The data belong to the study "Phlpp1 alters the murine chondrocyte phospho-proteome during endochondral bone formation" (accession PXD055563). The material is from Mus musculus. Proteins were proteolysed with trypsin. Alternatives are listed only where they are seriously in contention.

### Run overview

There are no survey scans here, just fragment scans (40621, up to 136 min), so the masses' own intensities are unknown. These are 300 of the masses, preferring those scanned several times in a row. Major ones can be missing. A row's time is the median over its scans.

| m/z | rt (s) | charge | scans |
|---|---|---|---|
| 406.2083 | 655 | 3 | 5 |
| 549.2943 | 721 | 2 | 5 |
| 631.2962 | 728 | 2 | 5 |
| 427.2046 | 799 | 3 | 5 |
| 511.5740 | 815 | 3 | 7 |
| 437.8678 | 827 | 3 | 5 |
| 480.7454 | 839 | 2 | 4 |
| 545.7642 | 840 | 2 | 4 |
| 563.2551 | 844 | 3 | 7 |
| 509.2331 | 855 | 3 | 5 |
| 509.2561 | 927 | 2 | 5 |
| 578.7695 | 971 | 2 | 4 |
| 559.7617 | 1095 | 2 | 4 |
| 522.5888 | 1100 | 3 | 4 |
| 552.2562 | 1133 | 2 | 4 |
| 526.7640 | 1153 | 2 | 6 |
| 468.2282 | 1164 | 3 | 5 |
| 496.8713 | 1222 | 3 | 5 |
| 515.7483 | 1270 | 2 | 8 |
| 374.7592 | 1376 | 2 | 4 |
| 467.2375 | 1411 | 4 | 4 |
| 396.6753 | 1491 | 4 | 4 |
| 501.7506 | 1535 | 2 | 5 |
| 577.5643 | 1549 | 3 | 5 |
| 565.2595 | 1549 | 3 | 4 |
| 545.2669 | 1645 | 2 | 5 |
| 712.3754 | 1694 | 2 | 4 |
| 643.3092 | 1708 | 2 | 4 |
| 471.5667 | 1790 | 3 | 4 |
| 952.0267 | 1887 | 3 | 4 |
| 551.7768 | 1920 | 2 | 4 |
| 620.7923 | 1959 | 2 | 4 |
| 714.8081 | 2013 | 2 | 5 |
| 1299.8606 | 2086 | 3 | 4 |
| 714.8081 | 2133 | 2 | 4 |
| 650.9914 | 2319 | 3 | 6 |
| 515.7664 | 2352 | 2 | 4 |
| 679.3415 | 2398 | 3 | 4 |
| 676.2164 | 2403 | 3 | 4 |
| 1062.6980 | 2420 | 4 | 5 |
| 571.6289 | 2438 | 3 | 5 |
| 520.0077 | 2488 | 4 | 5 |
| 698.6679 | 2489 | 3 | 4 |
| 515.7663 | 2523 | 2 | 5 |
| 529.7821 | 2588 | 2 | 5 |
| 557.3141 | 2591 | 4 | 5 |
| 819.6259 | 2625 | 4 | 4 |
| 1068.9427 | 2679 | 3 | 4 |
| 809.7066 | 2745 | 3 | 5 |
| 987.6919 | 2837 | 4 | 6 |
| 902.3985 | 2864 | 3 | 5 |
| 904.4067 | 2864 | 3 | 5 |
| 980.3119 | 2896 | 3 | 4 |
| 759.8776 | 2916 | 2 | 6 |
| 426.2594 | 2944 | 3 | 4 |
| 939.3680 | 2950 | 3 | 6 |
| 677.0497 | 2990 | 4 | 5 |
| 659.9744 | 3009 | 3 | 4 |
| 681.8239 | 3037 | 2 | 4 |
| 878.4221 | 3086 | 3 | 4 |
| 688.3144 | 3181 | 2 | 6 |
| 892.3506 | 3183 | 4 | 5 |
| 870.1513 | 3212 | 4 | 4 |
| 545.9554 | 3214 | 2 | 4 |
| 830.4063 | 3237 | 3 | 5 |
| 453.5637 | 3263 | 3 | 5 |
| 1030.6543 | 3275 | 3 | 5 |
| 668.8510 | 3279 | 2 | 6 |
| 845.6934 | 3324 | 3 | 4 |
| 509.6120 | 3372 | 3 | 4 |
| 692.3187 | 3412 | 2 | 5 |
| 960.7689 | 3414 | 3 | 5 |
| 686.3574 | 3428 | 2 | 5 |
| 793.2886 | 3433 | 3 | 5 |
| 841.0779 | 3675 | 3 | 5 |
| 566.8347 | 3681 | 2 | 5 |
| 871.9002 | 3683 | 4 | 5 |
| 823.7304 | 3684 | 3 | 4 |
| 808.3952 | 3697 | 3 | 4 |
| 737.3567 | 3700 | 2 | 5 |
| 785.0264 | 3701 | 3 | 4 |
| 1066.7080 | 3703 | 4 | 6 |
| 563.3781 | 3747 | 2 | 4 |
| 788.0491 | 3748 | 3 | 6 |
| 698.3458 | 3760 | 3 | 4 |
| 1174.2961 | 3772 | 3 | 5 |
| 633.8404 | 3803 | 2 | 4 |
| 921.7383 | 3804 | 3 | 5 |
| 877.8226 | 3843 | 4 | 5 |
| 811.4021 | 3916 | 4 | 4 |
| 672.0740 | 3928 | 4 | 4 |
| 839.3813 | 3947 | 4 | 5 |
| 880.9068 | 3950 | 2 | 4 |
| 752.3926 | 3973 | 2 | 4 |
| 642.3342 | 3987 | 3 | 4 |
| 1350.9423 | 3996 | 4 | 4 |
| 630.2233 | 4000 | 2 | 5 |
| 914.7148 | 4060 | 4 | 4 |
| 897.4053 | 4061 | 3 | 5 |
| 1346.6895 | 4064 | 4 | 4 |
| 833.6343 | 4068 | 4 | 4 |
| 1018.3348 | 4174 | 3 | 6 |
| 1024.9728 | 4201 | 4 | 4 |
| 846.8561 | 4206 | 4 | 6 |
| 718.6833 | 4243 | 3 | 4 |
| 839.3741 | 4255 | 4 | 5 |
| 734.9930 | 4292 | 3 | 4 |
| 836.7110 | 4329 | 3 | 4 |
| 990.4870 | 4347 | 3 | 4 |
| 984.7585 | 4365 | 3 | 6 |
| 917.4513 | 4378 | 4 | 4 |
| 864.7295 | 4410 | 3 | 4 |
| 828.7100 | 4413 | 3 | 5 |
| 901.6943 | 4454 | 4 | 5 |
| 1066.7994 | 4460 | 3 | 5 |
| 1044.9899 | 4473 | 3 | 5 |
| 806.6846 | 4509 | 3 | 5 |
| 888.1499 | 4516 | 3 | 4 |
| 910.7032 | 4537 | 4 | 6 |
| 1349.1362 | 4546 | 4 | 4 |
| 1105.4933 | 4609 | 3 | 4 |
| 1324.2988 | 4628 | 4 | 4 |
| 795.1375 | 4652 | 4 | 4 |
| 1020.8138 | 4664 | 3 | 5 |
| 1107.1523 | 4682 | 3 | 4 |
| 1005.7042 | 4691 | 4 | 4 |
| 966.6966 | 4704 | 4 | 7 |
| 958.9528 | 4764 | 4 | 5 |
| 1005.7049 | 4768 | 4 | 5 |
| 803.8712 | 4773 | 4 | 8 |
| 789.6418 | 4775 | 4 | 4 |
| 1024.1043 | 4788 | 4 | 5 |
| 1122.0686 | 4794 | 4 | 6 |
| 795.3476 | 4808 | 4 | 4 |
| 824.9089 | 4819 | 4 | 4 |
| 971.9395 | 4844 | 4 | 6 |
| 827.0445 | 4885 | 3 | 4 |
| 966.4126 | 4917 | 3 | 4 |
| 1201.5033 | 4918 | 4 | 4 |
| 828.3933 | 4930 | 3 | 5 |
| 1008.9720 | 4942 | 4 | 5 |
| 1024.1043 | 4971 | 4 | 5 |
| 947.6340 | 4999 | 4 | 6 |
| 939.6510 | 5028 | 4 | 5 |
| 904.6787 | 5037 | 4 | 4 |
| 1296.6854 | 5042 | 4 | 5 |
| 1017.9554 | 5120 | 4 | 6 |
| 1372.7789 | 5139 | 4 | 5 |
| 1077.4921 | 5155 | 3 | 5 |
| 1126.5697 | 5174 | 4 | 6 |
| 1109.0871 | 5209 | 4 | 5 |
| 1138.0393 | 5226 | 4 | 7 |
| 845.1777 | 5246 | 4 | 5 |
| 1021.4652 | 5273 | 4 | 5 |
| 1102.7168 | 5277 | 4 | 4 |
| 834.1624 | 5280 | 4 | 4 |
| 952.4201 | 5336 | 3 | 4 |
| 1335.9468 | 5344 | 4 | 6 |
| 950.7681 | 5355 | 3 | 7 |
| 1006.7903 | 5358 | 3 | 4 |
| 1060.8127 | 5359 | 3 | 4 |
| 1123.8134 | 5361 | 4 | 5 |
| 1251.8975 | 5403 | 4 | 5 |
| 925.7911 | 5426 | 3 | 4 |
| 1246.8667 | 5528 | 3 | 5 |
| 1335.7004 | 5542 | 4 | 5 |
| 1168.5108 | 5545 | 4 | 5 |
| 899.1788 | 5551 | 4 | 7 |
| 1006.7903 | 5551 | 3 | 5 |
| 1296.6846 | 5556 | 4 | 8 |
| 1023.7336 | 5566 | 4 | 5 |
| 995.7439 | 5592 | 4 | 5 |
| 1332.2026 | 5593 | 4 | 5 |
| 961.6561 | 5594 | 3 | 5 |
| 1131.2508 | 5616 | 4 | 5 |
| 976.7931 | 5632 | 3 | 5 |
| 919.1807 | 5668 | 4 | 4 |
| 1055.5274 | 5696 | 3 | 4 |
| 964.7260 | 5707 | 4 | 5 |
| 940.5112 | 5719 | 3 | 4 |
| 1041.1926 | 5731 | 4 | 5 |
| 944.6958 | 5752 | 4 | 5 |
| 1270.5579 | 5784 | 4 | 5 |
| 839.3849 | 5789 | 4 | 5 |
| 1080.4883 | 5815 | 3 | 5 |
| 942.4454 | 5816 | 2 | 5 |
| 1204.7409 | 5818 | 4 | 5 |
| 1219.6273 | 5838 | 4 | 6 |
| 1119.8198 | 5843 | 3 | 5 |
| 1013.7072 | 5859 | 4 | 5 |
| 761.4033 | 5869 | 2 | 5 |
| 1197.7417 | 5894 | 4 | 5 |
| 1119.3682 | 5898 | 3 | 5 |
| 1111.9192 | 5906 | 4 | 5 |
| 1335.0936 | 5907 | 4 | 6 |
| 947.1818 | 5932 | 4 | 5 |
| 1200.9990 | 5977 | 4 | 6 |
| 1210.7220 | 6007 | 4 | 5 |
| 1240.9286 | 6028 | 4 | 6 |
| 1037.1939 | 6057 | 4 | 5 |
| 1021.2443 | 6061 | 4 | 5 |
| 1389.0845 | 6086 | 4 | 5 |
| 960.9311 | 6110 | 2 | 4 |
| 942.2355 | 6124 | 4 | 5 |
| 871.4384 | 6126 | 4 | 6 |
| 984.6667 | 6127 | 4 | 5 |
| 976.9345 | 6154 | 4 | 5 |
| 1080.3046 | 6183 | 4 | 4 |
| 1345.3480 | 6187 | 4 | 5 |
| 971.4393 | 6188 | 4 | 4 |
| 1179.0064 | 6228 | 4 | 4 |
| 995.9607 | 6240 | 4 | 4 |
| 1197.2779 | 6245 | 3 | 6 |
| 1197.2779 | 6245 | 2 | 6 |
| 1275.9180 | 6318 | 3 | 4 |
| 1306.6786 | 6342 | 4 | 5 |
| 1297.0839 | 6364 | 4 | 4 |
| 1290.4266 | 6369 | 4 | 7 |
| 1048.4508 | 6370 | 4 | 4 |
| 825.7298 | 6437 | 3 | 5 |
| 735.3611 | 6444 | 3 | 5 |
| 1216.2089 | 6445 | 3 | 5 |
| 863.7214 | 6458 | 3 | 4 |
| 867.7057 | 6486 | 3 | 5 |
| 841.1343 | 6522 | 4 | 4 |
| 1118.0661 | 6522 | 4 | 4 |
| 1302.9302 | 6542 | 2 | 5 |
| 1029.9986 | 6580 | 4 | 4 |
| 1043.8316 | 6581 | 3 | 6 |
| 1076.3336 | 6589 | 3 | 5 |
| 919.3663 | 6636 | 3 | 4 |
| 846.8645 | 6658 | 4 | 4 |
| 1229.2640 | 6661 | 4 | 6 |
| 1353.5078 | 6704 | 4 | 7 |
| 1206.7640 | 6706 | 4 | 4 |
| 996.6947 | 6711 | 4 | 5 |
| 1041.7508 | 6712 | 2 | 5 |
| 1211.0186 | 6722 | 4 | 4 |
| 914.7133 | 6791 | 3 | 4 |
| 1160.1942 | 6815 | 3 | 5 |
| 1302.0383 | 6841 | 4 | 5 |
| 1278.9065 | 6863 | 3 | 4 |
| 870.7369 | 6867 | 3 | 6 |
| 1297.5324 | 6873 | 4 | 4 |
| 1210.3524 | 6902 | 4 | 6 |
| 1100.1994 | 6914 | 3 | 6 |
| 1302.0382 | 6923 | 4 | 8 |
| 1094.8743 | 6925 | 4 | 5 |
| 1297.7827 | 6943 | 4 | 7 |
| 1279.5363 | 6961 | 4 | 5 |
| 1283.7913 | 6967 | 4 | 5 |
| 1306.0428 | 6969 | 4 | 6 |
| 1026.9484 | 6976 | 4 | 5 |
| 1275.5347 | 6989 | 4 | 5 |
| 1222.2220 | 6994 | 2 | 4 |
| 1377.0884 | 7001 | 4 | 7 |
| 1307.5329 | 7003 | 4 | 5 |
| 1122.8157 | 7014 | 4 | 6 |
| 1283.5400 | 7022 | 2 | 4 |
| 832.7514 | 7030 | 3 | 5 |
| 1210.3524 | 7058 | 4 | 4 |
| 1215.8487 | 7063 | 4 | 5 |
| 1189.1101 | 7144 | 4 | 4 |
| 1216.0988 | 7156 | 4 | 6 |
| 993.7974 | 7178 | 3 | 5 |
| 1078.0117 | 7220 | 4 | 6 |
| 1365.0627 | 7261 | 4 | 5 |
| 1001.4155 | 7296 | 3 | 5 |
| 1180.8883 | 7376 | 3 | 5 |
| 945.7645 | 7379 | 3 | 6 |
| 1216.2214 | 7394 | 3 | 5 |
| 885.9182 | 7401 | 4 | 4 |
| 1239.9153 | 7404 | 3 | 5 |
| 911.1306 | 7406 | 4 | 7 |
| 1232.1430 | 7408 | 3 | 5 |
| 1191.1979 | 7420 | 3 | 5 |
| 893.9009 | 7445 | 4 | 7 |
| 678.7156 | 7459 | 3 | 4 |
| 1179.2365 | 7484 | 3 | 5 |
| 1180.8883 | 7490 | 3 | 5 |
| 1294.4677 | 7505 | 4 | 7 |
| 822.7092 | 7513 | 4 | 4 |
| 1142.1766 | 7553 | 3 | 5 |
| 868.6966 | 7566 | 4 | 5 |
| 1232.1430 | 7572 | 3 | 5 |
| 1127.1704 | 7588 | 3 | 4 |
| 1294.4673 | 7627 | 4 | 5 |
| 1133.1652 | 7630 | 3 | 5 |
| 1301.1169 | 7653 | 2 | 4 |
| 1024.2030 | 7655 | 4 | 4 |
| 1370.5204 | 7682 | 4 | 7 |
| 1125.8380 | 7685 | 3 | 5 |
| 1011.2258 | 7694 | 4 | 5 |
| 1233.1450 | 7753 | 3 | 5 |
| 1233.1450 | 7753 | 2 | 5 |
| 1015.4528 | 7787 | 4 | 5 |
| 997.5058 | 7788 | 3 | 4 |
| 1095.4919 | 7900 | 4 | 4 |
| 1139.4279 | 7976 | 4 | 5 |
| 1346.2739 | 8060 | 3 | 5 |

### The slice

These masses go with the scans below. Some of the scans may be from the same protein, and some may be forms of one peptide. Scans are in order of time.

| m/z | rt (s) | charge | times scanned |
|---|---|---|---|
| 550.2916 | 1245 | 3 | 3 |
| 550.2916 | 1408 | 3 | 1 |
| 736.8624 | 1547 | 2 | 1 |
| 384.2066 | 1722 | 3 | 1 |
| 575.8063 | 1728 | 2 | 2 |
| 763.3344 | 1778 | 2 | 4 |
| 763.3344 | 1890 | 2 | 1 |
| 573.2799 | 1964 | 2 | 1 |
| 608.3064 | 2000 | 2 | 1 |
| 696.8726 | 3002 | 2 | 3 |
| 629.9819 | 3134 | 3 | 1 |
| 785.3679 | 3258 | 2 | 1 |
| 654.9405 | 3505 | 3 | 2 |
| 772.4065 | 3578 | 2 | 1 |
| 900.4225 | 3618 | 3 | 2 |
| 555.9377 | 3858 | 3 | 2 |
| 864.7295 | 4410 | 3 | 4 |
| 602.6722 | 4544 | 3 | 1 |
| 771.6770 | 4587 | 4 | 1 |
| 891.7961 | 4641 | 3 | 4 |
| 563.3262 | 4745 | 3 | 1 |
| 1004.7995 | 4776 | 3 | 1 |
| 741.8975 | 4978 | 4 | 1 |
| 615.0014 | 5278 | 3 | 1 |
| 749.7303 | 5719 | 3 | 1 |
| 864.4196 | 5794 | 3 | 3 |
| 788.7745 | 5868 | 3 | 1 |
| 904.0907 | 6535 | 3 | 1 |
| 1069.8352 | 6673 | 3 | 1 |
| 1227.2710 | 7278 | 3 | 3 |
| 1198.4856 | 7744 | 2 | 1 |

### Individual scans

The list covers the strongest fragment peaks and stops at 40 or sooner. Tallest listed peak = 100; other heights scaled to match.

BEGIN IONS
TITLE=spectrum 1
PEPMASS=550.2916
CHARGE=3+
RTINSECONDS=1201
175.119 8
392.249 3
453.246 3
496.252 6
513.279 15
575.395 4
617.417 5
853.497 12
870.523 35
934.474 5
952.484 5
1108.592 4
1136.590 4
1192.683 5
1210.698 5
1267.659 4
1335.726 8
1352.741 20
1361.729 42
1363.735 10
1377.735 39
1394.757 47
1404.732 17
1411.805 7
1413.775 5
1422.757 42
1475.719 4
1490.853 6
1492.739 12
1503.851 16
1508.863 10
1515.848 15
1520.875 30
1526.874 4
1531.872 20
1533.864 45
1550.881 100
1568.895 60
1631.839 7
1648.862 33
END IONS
Peptide call: (tmtpro)-RRPS(ph)SPAPGPSR
Confidence in the match: 0.55
Alternatives: (tmtpro)-RRPSS(ph)PAPGPSR [0.30]
The fragments leave the site open.
Source protein: Histone H3-like centromeric protein A (Cenpa, O35216)
Annotated peaks (first sequence):
175.119	y1
392.249	b4-H3PO4++
496.252	y5-NH3
513.279	y5
617.417	b2
870.523	b5-H3PO4
934.474	y10-H3PO4
1108.592	a7
1136.590	b7
1192.683	b9-H3PO4
1648.862	parent

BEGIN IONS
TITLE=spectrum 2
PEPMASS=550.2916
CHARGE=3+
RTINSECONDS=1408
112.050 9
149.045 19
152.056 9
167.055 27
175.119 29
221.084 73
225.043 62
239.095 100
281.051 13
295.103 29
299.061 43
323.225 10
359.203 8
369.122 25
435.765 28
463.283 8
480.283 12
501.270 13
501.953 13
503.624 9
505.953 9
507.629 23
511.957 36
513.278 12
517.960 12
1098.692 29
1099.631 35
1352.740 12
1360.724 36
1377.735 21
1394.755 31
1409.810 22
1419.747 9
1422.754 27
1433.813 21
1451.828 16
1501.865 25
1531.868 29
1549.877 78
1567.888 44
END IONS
Peptide call: (tmtpro)-RRPSS(ph)PAPGPSR
Confidence in the match: 0.75
Alternatives: (tmtpro)-RRPS(ph)SPAPGPSR [0.15]
The fragments leave the site open.
Source protein: Histone H3-like centromeric protein A (Cenpa, O35216)
Annotated peaks (first sequence):
175.119	y1
359.203	y3
435.765	b5-H3PO4++
513.278	y5

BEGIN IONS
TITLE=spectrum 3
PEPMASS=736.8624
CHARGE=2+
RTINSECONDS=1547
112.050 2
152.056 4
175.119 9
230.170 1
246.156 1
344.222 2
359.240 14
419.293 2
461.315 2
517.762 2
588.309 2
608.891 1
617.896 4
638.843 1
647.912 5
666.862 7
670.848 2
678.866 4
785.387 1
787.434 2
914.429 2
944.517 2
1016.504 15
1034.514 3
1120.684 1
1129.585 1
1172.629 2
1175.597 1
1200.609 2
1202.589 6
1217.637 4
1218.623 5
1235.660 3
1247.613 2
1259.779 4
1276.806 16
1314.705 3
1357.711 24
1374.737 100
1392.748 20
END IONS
Peptide call: (tmtpro)-REQS(ph)NDIAR
Confidence in the match: 0.99
Source protein: Chromobox protein homolog 5 (Cbx5, Q61686)
Annotated peaks:
175.119	y1
246.156	y2
359.240	y3
461.315	b1
588.309	y5
785.387	y7-H3PO4
787.434	b4-H3PO4
914.429	y8-H3PO4
1016.504	b6-H3PO4
1129.585	b7-H3PO4

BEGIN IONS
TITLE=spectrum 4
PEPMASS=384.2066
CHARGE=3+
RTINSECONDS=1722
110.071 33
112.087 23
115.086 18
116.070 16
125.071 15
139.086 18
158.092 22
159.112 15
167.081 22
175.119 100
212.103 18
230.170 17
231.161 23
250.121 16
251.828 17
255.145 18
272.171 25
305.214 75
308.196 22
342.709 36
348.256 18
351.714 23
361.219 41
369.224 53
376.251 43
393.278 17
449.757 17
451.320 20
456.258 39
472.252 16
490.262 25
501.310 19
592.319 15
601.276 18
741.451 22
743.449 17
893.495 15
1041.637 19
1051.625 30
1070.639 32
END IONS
Peptide call: (tmtpro)-RGPS(ph)PPR
Confidence in the match: 0.99
Source protein: Zinc finger protein 516 (Znf516, Q7TSH3) (or a close relative)
Annotated peaks:
112.087	immonium R-NH3
158.092	y1-NH3
175.119	y1
231.161	b1++
255.145	y2-NH3
272.171	y2
305.214	intact tag
308.196	b3++
342.709	b4-H3PO4++
369.224	y3
501.310	b2-NH3
592.319	y6-H3PO4

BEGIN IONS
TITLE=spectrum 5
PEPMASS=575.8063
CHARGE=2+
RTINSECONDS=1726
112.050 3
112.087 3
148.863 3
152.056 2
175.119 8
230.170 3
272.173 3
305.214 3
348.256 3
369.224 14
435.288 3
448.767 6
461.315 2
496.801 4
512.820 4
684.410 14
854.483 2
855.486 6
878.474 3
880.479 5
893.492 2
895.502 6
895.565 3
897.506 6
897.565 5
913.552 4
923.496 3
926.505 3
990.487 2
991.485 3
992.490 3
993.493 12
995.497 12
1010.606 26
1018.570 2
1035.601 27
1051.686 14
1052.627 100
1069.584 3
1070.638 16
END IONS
The same neutral mass as scan 4, in a different charge state and at about the same time. Shared peaks include that scan's y1, y2 and y3.
Peptide call: (tmtpro)-RGPS(ph)PPR
Confidence in the match: 0.90
Source protein: Zinc finger protein 516 (Znf516, Q7TSH3) (or a close relative)
Annotated peaks:
112.087	immonium R-NH3
175.119	y1
272.173	y2
305.214	intact tag
369.224	y3
461.315	b1
684.410	b4-H3PO4

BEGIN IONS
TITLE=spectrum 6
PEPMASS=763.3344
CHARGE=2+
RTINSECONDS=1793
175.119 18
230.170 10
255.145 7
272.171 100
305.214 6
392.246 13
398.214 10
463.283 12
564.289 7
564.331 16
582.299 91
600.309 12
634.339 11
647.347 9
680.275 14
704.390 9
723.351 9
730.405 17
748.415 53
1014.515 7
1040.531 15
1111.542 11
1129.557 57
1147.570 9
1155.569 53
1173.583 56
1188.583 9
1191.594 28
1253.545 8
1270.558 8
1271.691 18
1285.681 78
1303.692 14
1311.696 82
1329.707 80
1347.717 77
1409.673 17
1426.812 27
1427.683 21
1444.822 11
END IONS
Peptide call: (tmtpro)-SATTT(ph)PSGS(ph)PR
Confidence in the match: 0.90
Alternatives: (tmtpro)-SATT(ph)TPSGS(ph)PR [0.10]
The fragments leave the site open.
Source protein: AP2-associated protein kinase 1 (Aak1, Q3UHJ0)
Annotated peaks (first sequence):
175.119	y1
255.145	y2-NH3
272.171	y2
305.214	intact tag
392.246	b1
398.214	y4-H3PO4
463.283	b2
564.331	b3
582.299	y6-H3PO4
680.275	y6
748.415	b5-H3PO4

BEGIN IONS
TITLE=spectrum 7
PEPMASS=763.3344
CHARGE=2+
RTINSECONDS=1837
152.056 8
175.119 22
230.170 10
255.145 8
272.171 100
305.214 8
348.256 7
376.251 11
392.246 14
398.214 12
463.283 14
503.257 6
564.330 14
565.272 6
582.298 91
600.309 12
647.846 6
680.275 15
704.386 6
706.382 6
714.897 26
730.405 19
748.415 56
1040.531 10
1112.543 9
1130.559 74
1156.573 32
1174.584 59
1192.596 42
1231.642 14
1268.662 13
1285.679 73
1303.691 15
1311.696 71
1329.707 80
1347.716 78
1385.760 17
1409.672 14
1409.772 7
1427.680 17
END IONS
The same precursor as scan 6. Recurring here: that scan's b1, b2, b3, y1, y2 and y6.
Peptide call: (tmtpro)-SATTT(ph)PSGS(ph)PR
Confidence in the match: 0.90
Alternatives: (tmtpro)-SATT(ph)TPSGS(ph)PR [0.10]
The fragments leave the site open.
Source protein: AP2-associated protein kinase 1 (Aak1, Q3UHJ0)
Annotated peaks (first sequence):
175.119	y1
255.145	y2-NH3
272.171	y2
305.214	intact tag
392.246	b1
398.214	y4-H3PO4
463.283	b2
564.330	b3
582.298	y6-H3PO4
680.275	y6
748.415	b5-H3PO4

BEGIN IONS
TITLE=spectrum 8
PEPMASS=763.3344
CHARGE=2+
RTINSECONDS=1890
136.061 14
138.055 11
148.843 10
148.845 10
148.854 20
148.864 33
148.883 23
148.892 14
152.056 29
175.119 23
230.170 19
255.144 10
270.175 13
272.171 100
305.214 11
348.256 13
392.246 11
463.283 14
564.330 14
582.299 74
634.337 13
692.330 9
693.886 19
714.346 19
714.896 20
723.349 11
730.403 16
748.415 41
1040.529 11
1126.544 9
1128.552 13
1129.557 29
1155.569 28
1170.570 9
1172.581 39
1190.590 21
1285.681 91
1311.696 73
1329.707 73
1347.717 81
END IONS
The same precursor as scan 6, but 2 min later. Recurring here: scan 6's b1, b2, b3, y1 and y2.
Peptide call: (tmtpro)-SATTT(ph)PSGS(ph)PR
Confidence in the match: 0.80
Alternatives: (tmtpro)-SATT(ph)TPSGS(ph)PR [0.10]; (tmtpro)-SATTT(ph)PS(ph)GSPR [0.05]
The fragments leave the site open.
Source protein: AP2-associated protein kinase 1 (Aak1, Q3UHJ0)
Annotated peaks (first sequence):
175.119	y1
255.144	y2-NH3
272.171	y2
305.214	intact tag
392.246	b1
463.283	b2
564.330	b3
582.299	y6-H3PO4
714.346	parent-H3PO4++
748.415	b5-H3PO4

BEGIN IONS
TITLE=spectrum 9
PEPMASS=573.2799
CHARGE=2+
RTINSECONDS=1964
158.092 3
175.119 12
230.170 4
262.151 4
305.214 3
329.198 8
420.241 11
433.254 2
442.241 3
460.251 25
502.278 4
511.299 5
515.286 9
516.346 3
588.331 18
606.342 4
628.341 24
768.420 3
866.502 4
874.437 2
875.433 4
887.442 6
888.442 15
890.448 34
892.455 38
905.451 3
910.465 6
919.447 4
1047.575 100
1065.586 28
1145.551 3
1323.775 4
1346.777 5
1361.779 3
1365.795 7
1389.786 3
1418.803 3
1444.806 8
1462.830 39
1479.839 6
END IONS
Peptide call: (tmtpro)-DVS(ph)PTSR
Confidence in the match: 0.95
Source protein: Cortactin-binding protein 2 (Cttnbp2, B9EJA2)
Annotated peaks:
158.092	y1-NH3
175.119	y1
262.151	y2
305.214	intact tag
420.241	b1
442.241	y4-H2O
460.251	y4
588.331	b3-H3PO4
628.341	y6-H3PO4
1145.551	parent

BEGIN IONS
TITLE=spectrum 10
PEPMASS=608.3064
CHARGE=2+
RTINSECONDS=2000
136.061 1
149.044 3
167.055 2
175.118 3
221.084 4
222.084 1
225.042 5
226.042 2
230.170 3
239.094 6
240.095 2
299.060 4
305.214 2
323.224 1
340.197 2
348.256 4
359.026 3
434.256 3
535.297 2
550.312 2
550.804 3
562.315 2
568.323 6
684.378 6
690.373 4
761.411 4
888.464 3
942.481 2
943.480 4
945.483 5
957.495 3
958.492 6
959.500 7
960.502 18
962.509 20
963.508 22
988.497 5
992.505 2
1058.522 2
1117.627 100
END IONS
Peptide call: (tmtpro)-EQQALS(ph)R
Confidence in the match: 0.90
Source protein: Procollagen galactosyltransferase 1 (Colgalt1, Q8K297)
Annotated peaks:
175.118	y1
305.214	intact tag
434.256	b1
562.315	b2
684.378	y6-H3PO4
690.373	b3
761.411	b4

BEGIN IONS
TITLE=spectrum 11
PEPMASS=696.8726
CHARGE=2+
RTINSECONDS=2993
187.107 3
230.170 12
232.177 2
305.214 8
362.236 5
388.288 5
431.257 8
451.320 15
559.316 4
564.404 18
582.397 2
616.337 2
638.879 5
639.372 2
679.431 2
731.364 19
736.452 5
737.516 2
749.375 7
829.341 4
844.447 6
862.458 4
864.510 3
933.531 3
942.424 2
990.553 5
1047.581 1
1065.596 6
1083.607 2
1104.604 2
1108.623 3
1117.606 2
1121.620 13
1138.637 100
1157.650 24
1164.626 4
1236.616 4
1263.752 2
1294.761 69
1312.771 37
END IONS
Peptide call: (tmtpro)-GS(ph)QGDIK(tmtpro)
Confidence in the match: 0.99
Source protein: PDZ and LIM domain protein 5 (Pdlim5, Q8CI51)
Annotated peaks:
305.214	intact tag
362.236	b1
431.257	b2-H3PO4
451.320	y1
559.316	b3-H3PO4
564.404	y2
616.337	b4-H3PO4
679.431	y3
731.364	b5-H3PO4
736.452	y4
829.341	b5
844.447	b6-H3PO4
864.510	y5
933.531	y6-H3PO4
942.424	b6

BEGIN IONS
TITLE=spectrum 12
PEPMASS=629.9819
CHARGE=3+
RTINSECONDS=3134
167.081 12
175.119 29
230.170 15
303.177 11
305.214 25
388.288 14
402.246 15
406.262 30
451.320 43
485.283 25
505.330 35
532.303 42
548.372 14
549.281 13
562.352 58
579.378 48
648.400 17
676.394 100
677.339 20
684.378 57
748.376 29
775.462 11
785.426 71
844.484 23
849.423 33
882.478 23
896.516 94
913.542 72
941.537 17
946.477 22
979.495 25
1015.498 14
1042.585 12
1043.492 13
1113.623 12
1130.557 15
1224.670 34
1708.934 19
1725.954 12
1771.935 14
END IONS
Peptide call: (tmtpro)-TVGNVS(ph)PTAQM(ox)VQR
Confidence in the match: 0.99
Source protein: RNA-binding protein 7 (Rbm7, Q9CQT2)
Annotated peaks:
175.119	y1
303.177	y2
305.214	intact tag
402.246	y3
406.262	b1
485.283	y4-CH4SO
505.330	b2
549.281	y4
562.352	b3
648.400	a4
676.394	b4
677.339	y5
684.378	y6-CH4SO
748.376	y6
775.462	b5
785.426	y7-CH4SO
844.484	b6-H3PO4
849.423	y7
882.478	y8-CH4SO
941.537	b7-H3PO4
946.477	y8
1015.498	y9-H3PO4
1042.585	b8-H3PO4
1113.623	b9-H3PO4

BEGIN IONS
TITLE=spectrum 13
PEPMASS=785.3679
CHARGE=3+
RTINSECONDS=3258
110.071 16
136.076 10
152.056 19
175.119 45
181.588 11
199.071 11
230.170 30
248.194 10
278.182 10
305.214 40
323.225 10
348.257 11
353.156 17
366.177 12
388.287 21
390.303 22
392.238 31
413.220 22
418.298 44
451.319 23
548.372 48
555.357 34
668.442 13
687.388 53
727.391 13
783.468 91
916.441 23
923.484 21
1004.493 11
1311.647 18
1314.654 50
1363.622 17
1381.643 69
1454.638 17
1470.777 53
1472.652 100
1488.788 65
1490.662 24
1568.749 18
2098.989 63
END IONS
Peptide call: (tmtpro)-IHIDPESQDC(cam)S(ph)PATSRR with an M+1 precursor
Confidence in the match: 0.85
Source protein: PDZ and LIM domain protein 4 (Pdlim4, P70271)
Annotated peaks:
110.071	immonium H
175.119	y1
278.182	b2++
305.214	intact tag
366.177	int HID
390.303	a1
392.238	b4++
418.298	b1
555.357	b2
668.442	b3
687.388	y6
783.468	b4
916.441	y8-H3PO4
1472.652	y13-H3PO4

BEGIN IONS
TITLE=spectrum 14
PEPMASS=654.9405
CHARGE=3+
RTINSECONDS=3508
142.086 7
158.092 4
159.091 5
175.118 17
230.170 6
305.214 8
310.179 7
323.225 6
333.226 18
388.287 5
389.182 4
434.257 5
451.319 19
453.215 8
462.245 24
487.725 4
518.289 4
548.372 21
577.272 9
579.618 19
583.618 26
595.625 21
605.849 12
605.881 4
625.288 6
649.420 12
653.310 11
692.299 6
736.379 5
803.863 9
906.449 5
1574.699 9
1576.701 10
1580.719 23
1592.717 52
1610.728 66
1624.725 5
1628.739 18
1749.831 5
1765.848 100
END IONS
Peptide call: (tmtpro)-GSS(ph)FQS(ph)GRDDTWR
Confidence in the match: 0.55
Alternatives: (tmtpro)-GS(ph)SFQS(ph)GRDDTWR [0.35]
The fragments leave the site open.
Source protein: Exocyst complex component 2 (Exoc2, Q9D4H1)
Annotated peaks (first sequence):
158.092	y1-NH3
159.091	immonium W
175.118	y1
305.214	intact tag
453.215	y7++
462.245	y3
487.725	y8-H3PO4++
518.289	b3-H3PO4
577.272	y4
625.288	y10-H3PO4++
692.299	y5

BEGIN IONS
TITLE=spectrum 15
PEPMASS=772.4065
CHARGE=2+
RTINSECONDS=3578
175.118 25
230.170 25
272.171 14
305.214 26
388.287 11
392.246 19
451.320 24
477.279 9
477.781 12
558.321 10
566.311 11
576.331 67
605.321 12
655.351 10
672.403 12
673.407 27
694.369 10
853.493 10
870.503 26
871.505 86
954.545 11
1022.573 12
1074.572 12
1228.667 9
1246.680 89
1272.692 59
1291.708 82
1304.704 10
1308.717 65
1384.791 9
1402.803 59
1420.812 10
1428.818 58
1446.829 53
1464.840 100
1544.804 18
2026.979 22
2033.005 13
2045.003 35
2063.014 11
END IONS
Peptide call: (tmtpro)-STT(ph)PTPSVITR
Confidence in the match: 0.85
Alternatives: (tmtpro)-ST(ph)TPTPSVITR [0.10]
The fragments leave the site open.
Source protein: Zinc finger protein 516 (Znf516, Q7TSH3)
Annotated peaks (first sequence):
175.118	y1
305.214	intact tag
392.246	b1
477.279	y9-H3PO4++
558.321	y5-NH3
576.331	b3-H3PO4
672.403	y6
853.493	y8-NH3
870.503	y8

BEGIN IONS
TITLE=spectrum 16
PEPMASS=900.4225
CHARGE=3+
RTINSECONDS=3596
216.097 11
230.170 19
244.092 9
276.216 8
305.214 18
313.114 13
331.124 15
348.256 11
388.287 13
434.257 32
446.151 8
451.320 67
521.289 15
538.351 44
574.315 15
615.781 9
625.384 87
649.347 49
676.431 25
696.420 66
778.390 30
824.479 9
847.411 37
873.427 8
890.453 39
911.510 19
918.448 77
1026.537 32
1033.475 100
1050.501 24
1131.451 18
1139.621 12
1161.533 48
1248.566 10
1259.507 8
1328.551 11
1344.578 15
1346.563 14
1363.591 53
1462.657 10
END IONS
Peptide call: (tmtpro)-ESQES(ph)ADQSDVIDSQASSK(tmtpro)
Confidence in the match: 0.99
Source protein: Osteopontin (Spp1, P10923)
Annotated peaks:
216.097	int SQ
244.092	int DQ
305.214	intact tag
313.114	int DQS-H2O
331.124	int DQS
434.257	b1
446.151	int DQSD
451.320	y1
521.289	b2
538.351	y2
625.384	y3
649.347	b3
696.420	y4
778.390	b4
824.479	y5
847.411	b5-H3PO4
911.510	y6
918.448	b6-H3PO4
1026.537	y7
1033.475	b7-H3PO4
1131.451	b7
1139.621	y8
1161.533	b8-H3PO4
1248.566	b9-H3PO4
1259.507	b8
1363.591	b10-H3PO4
1462.657	b11-H3PO4

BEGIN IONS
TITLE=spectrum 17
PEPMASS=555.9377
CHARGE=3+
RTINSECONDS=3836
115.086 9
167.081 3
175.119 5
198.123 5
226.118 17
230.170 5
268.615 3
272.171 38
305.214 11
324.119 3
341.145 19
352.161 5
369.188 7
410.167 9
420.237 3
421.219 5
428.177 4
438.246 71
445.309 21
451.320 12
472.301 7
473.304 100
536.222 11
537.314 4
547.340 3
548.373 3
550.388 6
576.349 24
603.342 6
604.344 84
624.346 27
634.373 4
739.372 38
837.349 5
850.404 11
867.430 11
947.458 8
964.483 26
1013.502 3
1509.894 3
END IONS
Peptide call: no reliable match

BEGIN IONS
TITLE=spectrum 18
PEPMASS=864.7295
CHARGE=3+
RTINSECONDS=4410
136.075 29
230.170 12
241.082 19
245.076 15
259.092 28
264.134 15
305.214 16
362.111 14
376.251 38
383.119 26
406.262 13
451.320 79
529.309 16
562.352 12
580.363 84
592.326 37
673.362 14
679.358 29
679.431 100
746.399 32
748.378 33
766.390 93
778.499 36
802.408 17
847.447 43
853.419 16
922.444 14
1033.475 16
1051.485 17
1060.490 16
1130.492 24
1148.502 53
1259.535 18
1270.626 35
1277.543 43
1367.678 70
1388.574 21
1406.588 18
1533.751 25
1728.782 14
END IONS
Peptide call: (tmtpro)-TADSSSS(ph)EDEEEYVVEK(tmtpro)
Confidence in the match: 0.95
Source protein: Chromobox protein homolog 5 (Cbx5, Q61686)
Annotated peaks:
136.075	immonium Y
241.082	int EE-H2O
245.076	int ED
259.092	int EE
305.214	intact tag
406.262	b1
451.320	y1
562.352	y2-H2O
580.363	y2
592.326	b3
679.358	b4
679.431	y3
748.378	b5-H2O
766.390	b5
778.499	y4
853.419	b6
922.444	b7-H3PO4
1051.485	b8-H3PO4

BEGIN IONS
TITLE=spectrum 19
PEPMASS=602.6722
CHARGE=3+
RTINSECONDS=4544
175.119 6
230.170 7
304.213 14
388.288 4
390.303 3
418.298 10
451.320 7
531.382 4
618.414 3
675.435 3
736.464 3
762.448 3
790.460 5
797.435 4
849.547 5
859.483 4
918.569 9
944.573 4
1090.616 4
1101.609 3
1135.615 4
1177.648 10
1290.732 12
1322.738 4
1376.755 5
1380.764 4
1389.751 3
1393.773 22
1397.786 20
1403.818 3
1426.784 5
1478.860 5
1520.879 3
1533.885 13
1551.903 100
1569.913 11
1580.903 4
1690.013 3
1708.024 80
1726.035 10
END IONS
Peptide call: (tmtpro)-LLSGDS(ph)IEK(tmtpro)R
Confidence in the match: 0.99
Source protein: Microtubule-associated serine/threonine-protein kinase 2 (Mast2, Q60592)
Annotated peaks:
175.119	y1
304.213	y2++
390.303	a1
418.298	b1
531.382	b2
618.414	b3
675.435	b4
736.464	y3
790.460	b5
849.547	y4
859.483	b6-H3PO4
918.569	y5-H3PO4
1090.616	y7-H3PO4
1101.609	b8-H3PO4
1177.648	y8-H3PO4
1290.732	y9-H3PO4

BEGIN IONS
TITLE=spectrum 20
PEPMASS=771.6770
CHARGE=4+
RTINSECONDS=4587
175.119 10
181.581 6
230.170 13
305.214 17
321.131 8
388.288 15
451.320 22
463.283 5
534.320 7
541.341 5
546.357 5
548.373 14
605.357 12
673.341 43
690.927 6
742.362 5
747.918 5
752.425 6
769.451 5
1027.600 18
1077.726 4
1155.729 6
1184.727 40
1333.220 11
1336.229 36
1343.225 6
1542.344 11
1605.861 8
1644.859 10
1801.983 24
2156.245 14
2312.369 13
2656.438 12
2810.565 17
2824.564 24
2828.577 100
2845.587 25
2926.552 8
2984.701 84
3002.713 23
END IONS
Peptide call: (tmtpro)-SAAAFK(tmtpro)PVGSTSVK(tmtpro)S(ph)PSWQR
Confidence in the match: 0.80
Source protein: PDZ and LIM domain protein 5 (Pdlim5, Q8CI51), if the peptide is right
Annotated peaks:
175.119	y1
305.214	intact tag
463.283	b2
534.320	b3
605.357	b4
673.341	y5
690.927	b8++
742.362	y6-H3PO4
752.425	b5
1184.727	b6
1542.344	parent++
1605.861	y12-H3PO4
1801.983	y14-H3PO4

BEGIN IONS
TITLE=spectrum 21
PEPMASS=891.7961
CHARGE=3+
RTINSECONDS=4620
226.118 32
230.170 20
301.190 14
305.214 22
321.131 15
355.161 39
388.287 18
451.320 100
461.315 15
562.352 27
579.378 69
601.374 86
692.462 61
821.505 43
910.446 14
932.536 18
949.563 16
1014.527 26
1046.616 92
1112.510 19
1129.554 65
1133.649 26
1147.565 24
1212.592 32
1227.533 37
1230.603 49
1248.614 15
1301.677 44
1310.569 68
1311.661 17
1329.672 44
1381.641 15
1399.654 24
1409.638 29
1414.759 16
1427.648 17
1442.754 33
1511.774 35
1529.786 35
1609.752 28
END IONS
Peptide call: (tmtpro)-RAS(ph)PNSDDTVLSPQELQK(tmtpro)
Confidence in the match: 0.99
Source protein: Armadillo repeat-containing X-linked protein 3 (Armcx3, Q8BHS6)
Annotated peaks:
226.118	int PQ
301.190	b3-H3PO4++
305.214	intact tag
355.161	int PQE
451.320	y1
461.315	b1
562.352	y2-NH3
579.378	y2
601.374	b3-H3PO4
692.462	y3
821.505	y4
910.446	b5
932.536	y5-NH3
949.563	y5
1014.527	b7-H3PO4
1046.616	y6
1112.510	b7
1129.554	b8-H3PO4
1133.649	y7
1227.533	b8
1230.603	b9-H3PO4
1310.569	b9-H2O
1329.672	b10-H3PO4
1399.654	a10
1409.638	b10-H2O
1427.648	b10
1442.754	b11-H3PO4
1529.786	b12-H3PO4
1609.752	b12-H2O

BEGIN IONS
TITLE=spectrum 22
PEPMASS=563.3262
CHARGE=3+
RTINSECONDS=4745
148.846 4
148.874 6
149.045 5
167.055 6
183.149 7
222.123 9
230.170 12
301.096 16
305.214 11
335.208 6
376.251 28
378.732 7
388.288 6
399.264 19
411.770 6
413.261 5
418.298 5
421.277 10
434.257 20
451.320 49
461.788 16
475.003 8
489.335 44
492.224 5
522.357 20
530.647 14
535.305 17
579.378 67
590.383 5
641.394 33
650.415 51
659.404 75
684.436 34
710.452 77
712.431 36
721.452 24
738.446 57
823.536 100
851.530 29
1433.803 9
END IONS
Peptide call: (tmtpro)-AITS(ph)PLAAGAK(tmtpro)
Confidence in the match: 0.99
Source protein: High mobility group protein 2-like 1 (Hmgxb4, Q80Y32)
Annotated peaks:
305.214	intact tag
376.251	b1
451.320	y1
489.335	b2
522.357	y2
579.378	y3
590.383	b3
650.415	y4
659.404	b4-H3PO4
721.452	y5

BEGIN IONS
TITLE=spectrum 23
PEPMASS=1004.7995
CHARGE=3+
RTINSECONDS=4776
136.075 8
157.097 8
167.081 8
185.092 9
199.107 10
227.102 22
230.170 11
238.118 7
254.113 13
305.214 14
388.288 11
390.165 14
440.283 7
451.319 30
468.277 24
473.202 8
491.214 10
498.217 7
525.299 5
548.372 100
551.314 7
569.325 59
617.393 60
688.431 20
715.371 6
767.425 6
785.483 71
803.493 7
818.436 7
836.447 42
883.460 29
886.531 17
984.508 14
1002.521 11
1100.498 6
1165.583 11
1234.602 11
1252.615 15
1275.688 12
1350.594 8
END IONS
Peptide call: (tmtpro)-YTPTS(ph)PSYSPSSPEYTPAS(ph)PK(tmtpro)
Confidence in the match: 0.95
Source protein: DNA-directed RNA polymerase II subunit RPB1 (Polr2a, P08775)
Annotated peaks:
136.075	immonium Y
157.097	int PS-CO
167.081	int PS-H2O
185.092	int PS
199.107	int TP
227.102	int PE
305.214	intact tag
390.165	int PEY
440.283	a1
451.319	y1
468.277	b1
491.214	int PEYT
498.217	int PSSPE
525.299	y7-H3PO4++
548.372	y2
551.314	b2-H2O
569.325	b2
617.393	y3-H3PO4
688.431	y4-H3PO4
715.371	y3
767.425	b4
785.483	y5-H3PO4
836.447	b5-H3PO4
883.460	y5
886.531	y6-H3PO4
984.508	y6
1100.498	b7-H2O
1275.688	y9-H3PO4
1350.594	b9-H2O

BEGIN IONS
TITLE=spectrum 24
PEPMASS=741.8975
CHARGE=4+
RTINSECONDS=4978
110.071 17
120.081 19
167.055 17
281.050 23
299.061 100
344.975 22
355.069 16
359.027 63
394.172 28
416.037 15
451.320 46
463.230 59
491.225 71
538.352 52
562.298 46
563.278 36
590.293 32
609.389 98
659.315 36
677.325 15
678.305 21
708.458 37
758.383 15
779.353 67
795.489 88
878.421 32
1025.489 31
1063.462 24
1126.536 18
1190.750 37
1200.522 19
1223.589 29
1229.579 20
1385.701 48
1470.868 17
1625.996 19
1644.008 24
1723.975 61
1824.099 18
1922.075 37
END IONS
Peptide call: (tmtpro)-K(tmtpro)DLRS(ph)PLAATPTFVTDSETAR
Confidence in the match: 0.80
Alternatives: (tmtpro)-K(tmtpro)DLRSPLAAT(ph)PTFVTDSETAR [0.10]
The fragments leave the site open.
Source protein: Nuclear receptor subfamily 2 group C member 1 (Nr2c1, Q505F1)
Annotated peaks (first sequence):
120.081	immonium F
563.278	y5
678.305	y6
779.353	y7
878.421	y8
1025.489	y9
1126.536	y10
1190.750	b5-H3PO4
1223.589	y11
1644.008	b10-H3PO4
1723.975	b10-H2O
1922.075	b12-H2O

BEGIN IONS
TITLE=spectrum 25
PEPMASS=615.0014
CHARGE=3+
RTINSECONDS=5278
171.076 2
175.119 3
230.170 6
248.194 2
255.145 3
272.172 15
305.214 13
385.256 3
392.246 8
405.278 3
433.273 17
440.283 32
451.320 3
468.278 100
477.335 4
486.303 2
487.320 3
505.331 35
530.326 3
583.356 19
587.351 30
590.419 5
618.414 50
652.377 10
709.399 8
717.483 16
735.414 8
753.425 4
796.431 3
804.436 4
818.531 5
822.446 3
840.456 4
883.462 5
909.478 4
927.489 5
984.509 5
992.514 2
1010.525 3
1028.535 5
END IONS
Peptide call: (tmtpro)-SLIVTSSTS(ph)PTLPR
Confidence in the match: 0.90
Source protein: Microtubule-associated serine/threonine-protein kinase 2 (Mast2, Q60592)
Annotated peaks:
175.119	y1
255.145	y2-NH3
272.172	y2
305.214	intact tag
385.256	y3
392.246	b1
477.335	a2
486.303	y4
487.320	b2-H2O
505.331	b2
583.356	y5
590.419	a3
618.414	b3
652.377	y6-H3PO4
717.483	b4
753.425	y7-H3PO4
818.531	b5
840.456	y8-H3PO4
927.489	y9-H3PO4
1028.535	y10-H3PO4

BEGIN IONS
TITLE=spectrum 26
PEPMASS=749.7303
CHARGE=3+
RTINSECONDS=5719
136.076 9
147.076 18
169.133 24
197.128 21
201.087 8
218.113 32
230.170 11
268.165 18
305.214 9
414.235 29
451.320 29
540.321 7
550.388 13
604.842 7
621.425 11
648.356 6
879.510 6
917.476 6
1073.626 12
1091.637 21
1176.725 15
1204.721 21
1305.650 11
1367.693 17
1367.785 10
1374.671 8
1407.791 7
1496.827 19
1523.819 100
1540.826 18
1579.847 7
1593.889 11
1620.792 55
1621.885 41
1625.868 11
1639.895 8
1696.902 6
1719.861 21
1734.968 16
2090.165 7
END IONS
Peptide call: (tmtpro)-SGES(ph)K(tmtpro)ESLDVIPVAQ
Confidence in the match: 0.55
Alternatives: (tmtpro)-S(ph)GESK(tmtpro)ESLDVIPVAQ [0.40]
The fragments leave the site open.
Source protein: Osteopontin (Spp1, P10923)
Annotated peaks (first sequence):
147.076	y1
201.087	y2-NH3
218.113	y2
268.165	int PVA
305.214	intact tag
414.235	y4
540.321	b5-H3PO4++
604.842	b6-H3PO4++
648.356	b7-H3PO4++
917.476	b11++
1523.819	b9-H3PO4

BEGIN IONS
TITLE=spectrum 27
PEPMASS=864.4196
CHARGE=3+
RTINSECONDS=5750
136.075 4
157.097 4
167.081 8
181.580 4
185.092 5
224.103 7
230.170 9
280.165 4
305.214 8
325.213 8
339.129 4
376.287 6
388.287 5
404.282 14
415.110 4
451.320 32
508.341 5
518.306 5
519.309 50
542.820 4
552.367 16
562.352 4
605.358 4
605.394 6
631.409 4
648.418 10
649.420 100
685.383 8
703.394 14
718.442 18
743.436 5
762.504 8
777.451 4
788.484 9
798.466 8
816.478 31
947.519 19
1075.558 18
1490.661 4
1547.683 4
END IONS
Peptide call: (tmtpro)-VDPSLMEDS(ph)DDGPSLPTK(tmtpro)
Confidence in the match: 0.90
Alternatives: (tmtpro)-VDPSLMEDSDDGPS(ph)LPTK(tmtpro) [0.10]
The fragments leave the site open.
Source protein: Protein RER1 (Rer1, Q9CQU3)
Annotated peaks (first sequence):
157.097	int PS-CO
167.081	int PS-H2O
185.092	int PS
305.214	intact tag
325.213	y3++
376.287	a1
404.282	b1
451.320	y1
519.309	b2
552.367	y2
631.409	y3-H2O
649.420	y3
685.383	b4-H2O
703.394	b4
762.504	y4
788.484	a5
798.466	b5-H2O
816.478	b5
947.519	b6
1490.661	b11-H3PO4
1547.683	b12-H3PO4

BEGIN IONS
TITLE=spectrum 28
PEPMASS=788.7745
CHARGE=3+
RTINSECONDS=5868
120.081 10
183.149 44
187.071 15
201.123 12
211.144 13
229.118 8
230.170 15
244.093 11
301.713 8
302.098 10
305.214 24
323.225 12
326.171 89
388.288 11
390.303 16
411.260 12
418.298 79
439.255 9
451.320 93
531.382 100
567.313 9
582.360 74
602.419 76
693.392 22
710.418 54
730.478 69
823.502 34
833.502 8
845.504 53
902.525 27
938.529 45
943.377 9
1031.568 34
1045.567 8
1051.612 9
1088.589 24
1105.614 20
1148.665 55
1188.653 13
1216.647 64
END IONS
Peptide call: (tmtpro)-ILAQDGEGQPIDIQMK(tmtpro)
Confidence in the match: 0.99
Source protein: Filamin-B (Flnb, Q80X90)
Annotated peaks:
183.149	int PI-CO
187.071	int GE
201.123	int ID-CO
211.144	int PI
229.118	int ID
244.093	int QD
302.098	int DGE
305.214	intact tag
326.171	int PID
390.303	a1
418.298	b1
439.255	int PIDI
451.320	y1
531.382	b2
567.313	int PIDIQ
582.360	y2
602.419	b3
693.392	y3-NH3
710.418	y3
730.478	b4
823.502	y4
845.504	b5
902.525	b6
938.529	y5
1031.568	b7
1051.612	y6
1088.589	b8
1148.665	y7
1188.653	a9
1216.647	b9

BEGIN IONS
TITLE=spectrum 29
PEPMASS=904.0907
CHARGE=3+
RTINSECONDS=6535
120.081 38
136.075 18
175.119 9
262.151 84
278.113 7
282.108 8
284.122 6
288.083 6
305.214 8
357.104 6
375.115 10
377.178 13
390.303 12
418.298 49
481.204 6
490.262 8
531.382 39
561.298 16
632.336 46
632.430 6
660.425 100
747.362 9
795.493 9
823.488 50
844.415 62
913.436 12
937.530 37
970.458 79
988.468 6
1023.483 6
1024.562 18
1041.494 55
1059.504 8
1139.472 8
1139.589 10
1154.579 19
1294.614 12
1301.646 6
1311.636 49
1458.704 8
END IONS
Peptide call: (tmtpro)-ILEYNSDGDFLAGS(ph)PDAALDSR
Confidence in the match: 0.99
Source protein: Mex3 RNA binding family member A (Mex3a, G3UYU0)
Annotated peaks:
120.081	immonium F
136.075	immonium Y
175.119	y1
262.151	y2
278.113	int YN
284.122	int PDA
288.083	int DGD
305.214	intact tag
375.115	int SDGD
377.178	y3
390.303	a1
418.298	b1
490.262	y4
531.382	b2
561.298	y5
632.336	y6
632.430	a3
660.425	b3
747.362	y7
795.493	a4
823.488	b4
844.415	y8
913.436	y9-H3PO4
937.530	b5
970.458	y10-H3PO4
1024.562	b6
1041.494	y11-H3PO4
1139.472	y11
1139.589	b7
1154.579	y12-H3PO4
1294.614	b9-NH3
1301.646	y13-H3PO4
1311.636	b9
1458.704	b10

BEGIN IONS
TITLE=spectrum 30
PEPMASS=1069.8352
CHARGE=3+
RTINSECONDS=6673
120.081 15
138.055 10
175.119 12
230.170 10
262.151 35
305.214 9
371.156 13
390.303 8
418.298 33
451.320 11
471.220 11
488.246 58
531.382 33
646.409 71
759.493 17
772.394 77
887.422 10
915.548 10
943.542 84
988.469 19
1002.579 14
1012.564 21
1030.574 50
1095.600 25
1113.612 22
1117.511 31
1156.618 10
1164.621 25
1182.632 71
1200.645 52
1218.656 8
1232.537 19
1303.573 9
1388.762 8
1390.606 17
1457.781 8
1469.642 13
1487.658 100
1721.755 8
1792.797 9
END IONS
Peptide call: (tmtpro)-LLDLS(ph)DSTSVASFPSADETDGNLPESR
Confidence in the match: 0.80
Alternatives: (tmtpro)-LLDLSDS(ph)TSVASFPSADETDGNLPESR [0.10]
The fragments leave the site open.
Source protein: Rho-associated protein kinase 1 (Rock1, P70335)
Annotated peaks (first sequence):
120.081	immonium F
175.119	y1
262.151	y2
305.214	intact tag
371.156	int PSAD
390.303	a1
418.298	b1
471.220	y4-NH3
488.246	y4
531.382	b2
646.409	b3
759.493	b4
772.394	y7
887.422	y8
943.542	b6-H3PO4
988.469	y9
1030.574	b7-H3PO4
1117.511	y10
1218.656	b9-H3PO4
1232.537	y11
1303.573	y12
1388.762	b11-H3PO4
1390.606	y13
1469.642	y14-H2O
1487.658	y14
1721.755	y16
1792.797	y17

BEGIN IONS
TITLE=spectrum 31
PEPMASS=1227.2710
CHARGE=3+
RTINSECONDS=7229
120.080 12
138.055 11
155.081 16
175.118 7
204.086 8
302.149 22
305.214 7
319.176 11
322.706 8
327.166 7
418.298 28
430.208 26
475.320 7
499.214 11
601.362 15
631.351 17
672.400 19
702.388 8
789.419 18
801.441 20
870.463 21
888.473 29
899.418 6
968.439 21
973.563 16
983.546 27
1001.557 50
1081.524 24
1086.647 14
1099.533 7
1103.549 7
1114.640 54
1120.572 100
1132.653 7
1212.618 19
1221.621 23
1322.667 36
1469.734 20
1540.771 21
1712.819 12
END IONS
Peptide call: (tmtpro)-LGGS(ph)AESLIPGFQPTQGDAFTTPSFSAGTGLQR
Confidence in the match: 0.99
Source protein: a variant or close relative of AP2-associated protein kinase 1 (Aak1, Q3UHJ0)
Annotated peaks:
120.080	immonium F
155.081	int PG
175.118	y1
302.149	int PGF
305.214	intact tag
327.166	int QPT
418.298	b1
430.208	int PGFQ
475.320	b2
499.214	int PTQGD
601.362	b4-H3PO4
631.351	y6
672.400	b5-H3PO4
702.388	y7
789.419	y8
801.441	b6-H3PO4
888.473	b7-H3PO4
899.418	b6
968.439	b7-H2O
1001.557	b8-H3PO4
1081.524	b8-H2O
1099.533	b8
1103.549	y11-NH3
1114.640	b9-H3PO4
1120.572	y11
1212.618	b9
1221.621	y12
1322.667	y13
1469.734	y14
1540.771	y15
1712.819	y17

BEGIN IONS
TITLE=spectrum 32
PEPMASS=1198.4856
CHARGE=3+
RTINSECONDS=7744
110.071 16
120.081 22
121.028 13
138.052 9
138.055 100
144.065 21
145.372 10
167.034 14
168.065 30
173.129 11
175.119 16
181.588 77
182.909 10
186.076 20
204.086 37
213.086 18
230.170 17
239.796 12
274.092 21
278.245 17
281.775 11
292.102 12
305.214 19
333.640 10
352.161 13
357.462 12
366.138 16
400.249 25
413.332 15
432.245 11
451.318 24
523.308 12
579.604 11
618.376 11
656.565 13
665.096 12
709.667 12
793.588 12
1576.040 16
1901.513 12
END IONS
Peptide call: not identified

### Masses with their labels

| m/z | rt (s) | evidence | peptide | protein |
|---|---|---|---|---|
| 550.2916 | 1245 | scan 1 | (tmtpro)-RRPS(ph)SPAPGPSR (site uncertain) | Cenpa |
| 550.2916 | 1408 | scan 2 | (tmtpro)-RRPSS(ph)PAPGPSR (site uncertain) | Cenpa |
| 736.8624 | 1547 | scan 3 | (tmtpro)-REQS(ph)NDIAR | Cbx5 |
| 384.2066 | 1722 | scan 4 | (tmtpro)-RGPS(ph)PPR | Znf516 (or a close relative) |
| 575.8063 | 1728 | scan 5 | (tmtpro)-RGPS(ph)PPR | Znf516 (or a close relative) |
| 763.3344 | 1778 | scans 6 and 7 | (tmtpro)-SATTT(ph)PSGS(ph)PR (site uncertain) | Aak1 |
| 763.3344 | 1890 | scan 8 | (tmtpro)-SATTT(ph)PSGS(ph)PR (site uncertain) | Aak1 |
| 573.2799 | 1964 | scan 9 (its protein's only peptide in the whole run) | (tmtpro)-DVS(ph)PTSR | Cttnbp2 (rests on one peptide) |
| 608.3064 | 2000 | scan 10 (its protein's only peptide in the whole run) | (tmtpro)-EQQALS(ph)R | Colgalt1 (rests on one peptide) |
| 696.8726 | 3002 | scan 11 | (tmtpro)-GS(ph)QGDIK(tmtpro) | Pdlim5 |
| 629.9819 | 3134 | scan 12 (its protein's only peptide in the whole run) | (tmtpro)-TVGNVS(ph)PTAQM(ox)VQR | Rbm7 (rests on one peptide) |
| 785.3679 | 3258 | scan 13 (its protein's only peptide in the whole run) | (tmtpro)-IHIDPESQDC(cam)S(ph)PATSRR with an M+1 precursor | Pdlim4 (rests on one peptide) |
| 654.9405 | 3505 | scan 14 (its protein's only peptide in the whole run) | (tmtpro)-GSS(ph)FQS(ph)GRDDTWR (site uncertain) | Exoc2 (rests on one peptide) |
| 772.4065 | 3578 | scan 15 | (tmtpro)-STT(ph)PTPSVITR (site uncertain) | Znf516 |
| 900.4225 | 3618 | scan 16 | (tmtpro)-ESQES(ph)ADQSDVIDSQASSK(tmtpro) | Spp1 |
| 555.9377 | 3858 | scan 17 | unknown | - |
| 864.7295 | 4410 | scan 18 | (tmtpro)-TADSSSS(ph)EDEEEYVVEK(tmtpro) | Cbx5 |
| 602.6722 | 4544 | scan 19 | (tmtpro)-LLSGDS(ph)IEK(tmtpro)R | Mast2 |
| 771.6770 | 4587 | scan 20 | (tmtpro)-SAAAFK(tmtpro)PVGSTSVK(tmtpro)S(ph)PSWQR (uncertain) | Pdlim5, if the peptide is right |
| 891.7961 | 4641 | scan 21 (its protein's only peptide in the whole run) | (tmtpro)-RAS(ph)PNSDDTVLSPQELQK(tmtpro) | Armcx3 (rests on one peptide) |
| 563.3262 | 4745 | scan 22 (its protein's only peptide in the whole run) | (tmtpro)-AITS(ph)PLAAGAK(tmtpro) | Hmgxb4 (rests on one peptide) |
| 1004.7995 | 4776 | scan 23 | (tmtpro)-YTPTS(ph)PSYSPSSPEYTPAS(ph)PK(tmtpro) | Polr2a |
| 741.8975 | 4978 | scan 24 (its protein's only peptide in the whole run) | (tmtpro)-K(tmtpro)DLRS(ph)PLAATPTFVTDSETAR (site uncertain) | Nr2c1 (rests on one peptide) |
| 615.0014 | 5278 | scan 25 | (tmtpro)-SLIVTSSTS(ph)PTLPR | Mast2 |
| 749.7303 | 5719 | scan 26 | (tmtpro)-SGES(ph)K(tmtpro)ESLDVIPVAQ (site uncertain) | Spp1 |
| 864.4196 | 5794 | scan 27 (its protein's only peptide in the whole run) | (tmtpro)-VDPSLMEDS(ph)DDGPSLPTK(tmtpro) (site uncertain) | Rer1 (rests on one peptide) |
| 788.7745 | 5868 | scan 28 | (tmtpro)-ILAQDGEGQPIDIQMK(tmtpro) | Flnb |
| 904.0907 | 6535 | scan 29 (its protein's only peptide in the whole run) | (tmtpro)-ILEYNSDGDFLAGS(ph)PDAALDSR | Mex3a (rests on one peptide) |
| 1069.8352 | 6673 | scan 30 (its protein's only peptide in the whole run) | (tmtpro)-LLDLS(ph)DSTSVASFPSADETDGNLPESR (site uncertain) | Rock1 (rests on one peptide) |
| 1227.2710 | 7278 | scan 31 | (tmtpro)-LGGS(ph)AESLIPGFQPTQGDAFTTPSFSAGTGLQR | a variant or close relative of Aak1 |
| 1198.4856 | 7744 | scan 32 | unknown | - |

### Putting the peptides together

- Scans 3 and 18: 2 peptides of Chromobox protein homolog 5 (Cbx5, Q61686). These scans cover residues 8-24 and 107-115 of its 191 residues.
- Scans 4, 5 and 15: 2 peptides of Zinc finger protein 516 (Znf516, Q7TSH3). These scans cover residues 13-19 and 921-931 of its 1157 residues. 1 of the peptides could also come from a close relative.
- Scans 6, 7, 8 and 31: 2 peptides of AP2-associated protein kinase 1 (Aak1, Q3UHJ0) or of its close relatives.
- Scans 16 and 26: 2 peptides of Osteopontin (Spp1, P10923). These scans cover residues 180-194 and 230-248 of its 294 residues.
- Scans 19 and 25: 2 peptides of Microtubule-associated serine/threonine-protein kinase 2 (Mast2, Q60592). These scans cover residues 115-128 and 968-977 of its 1734 residues.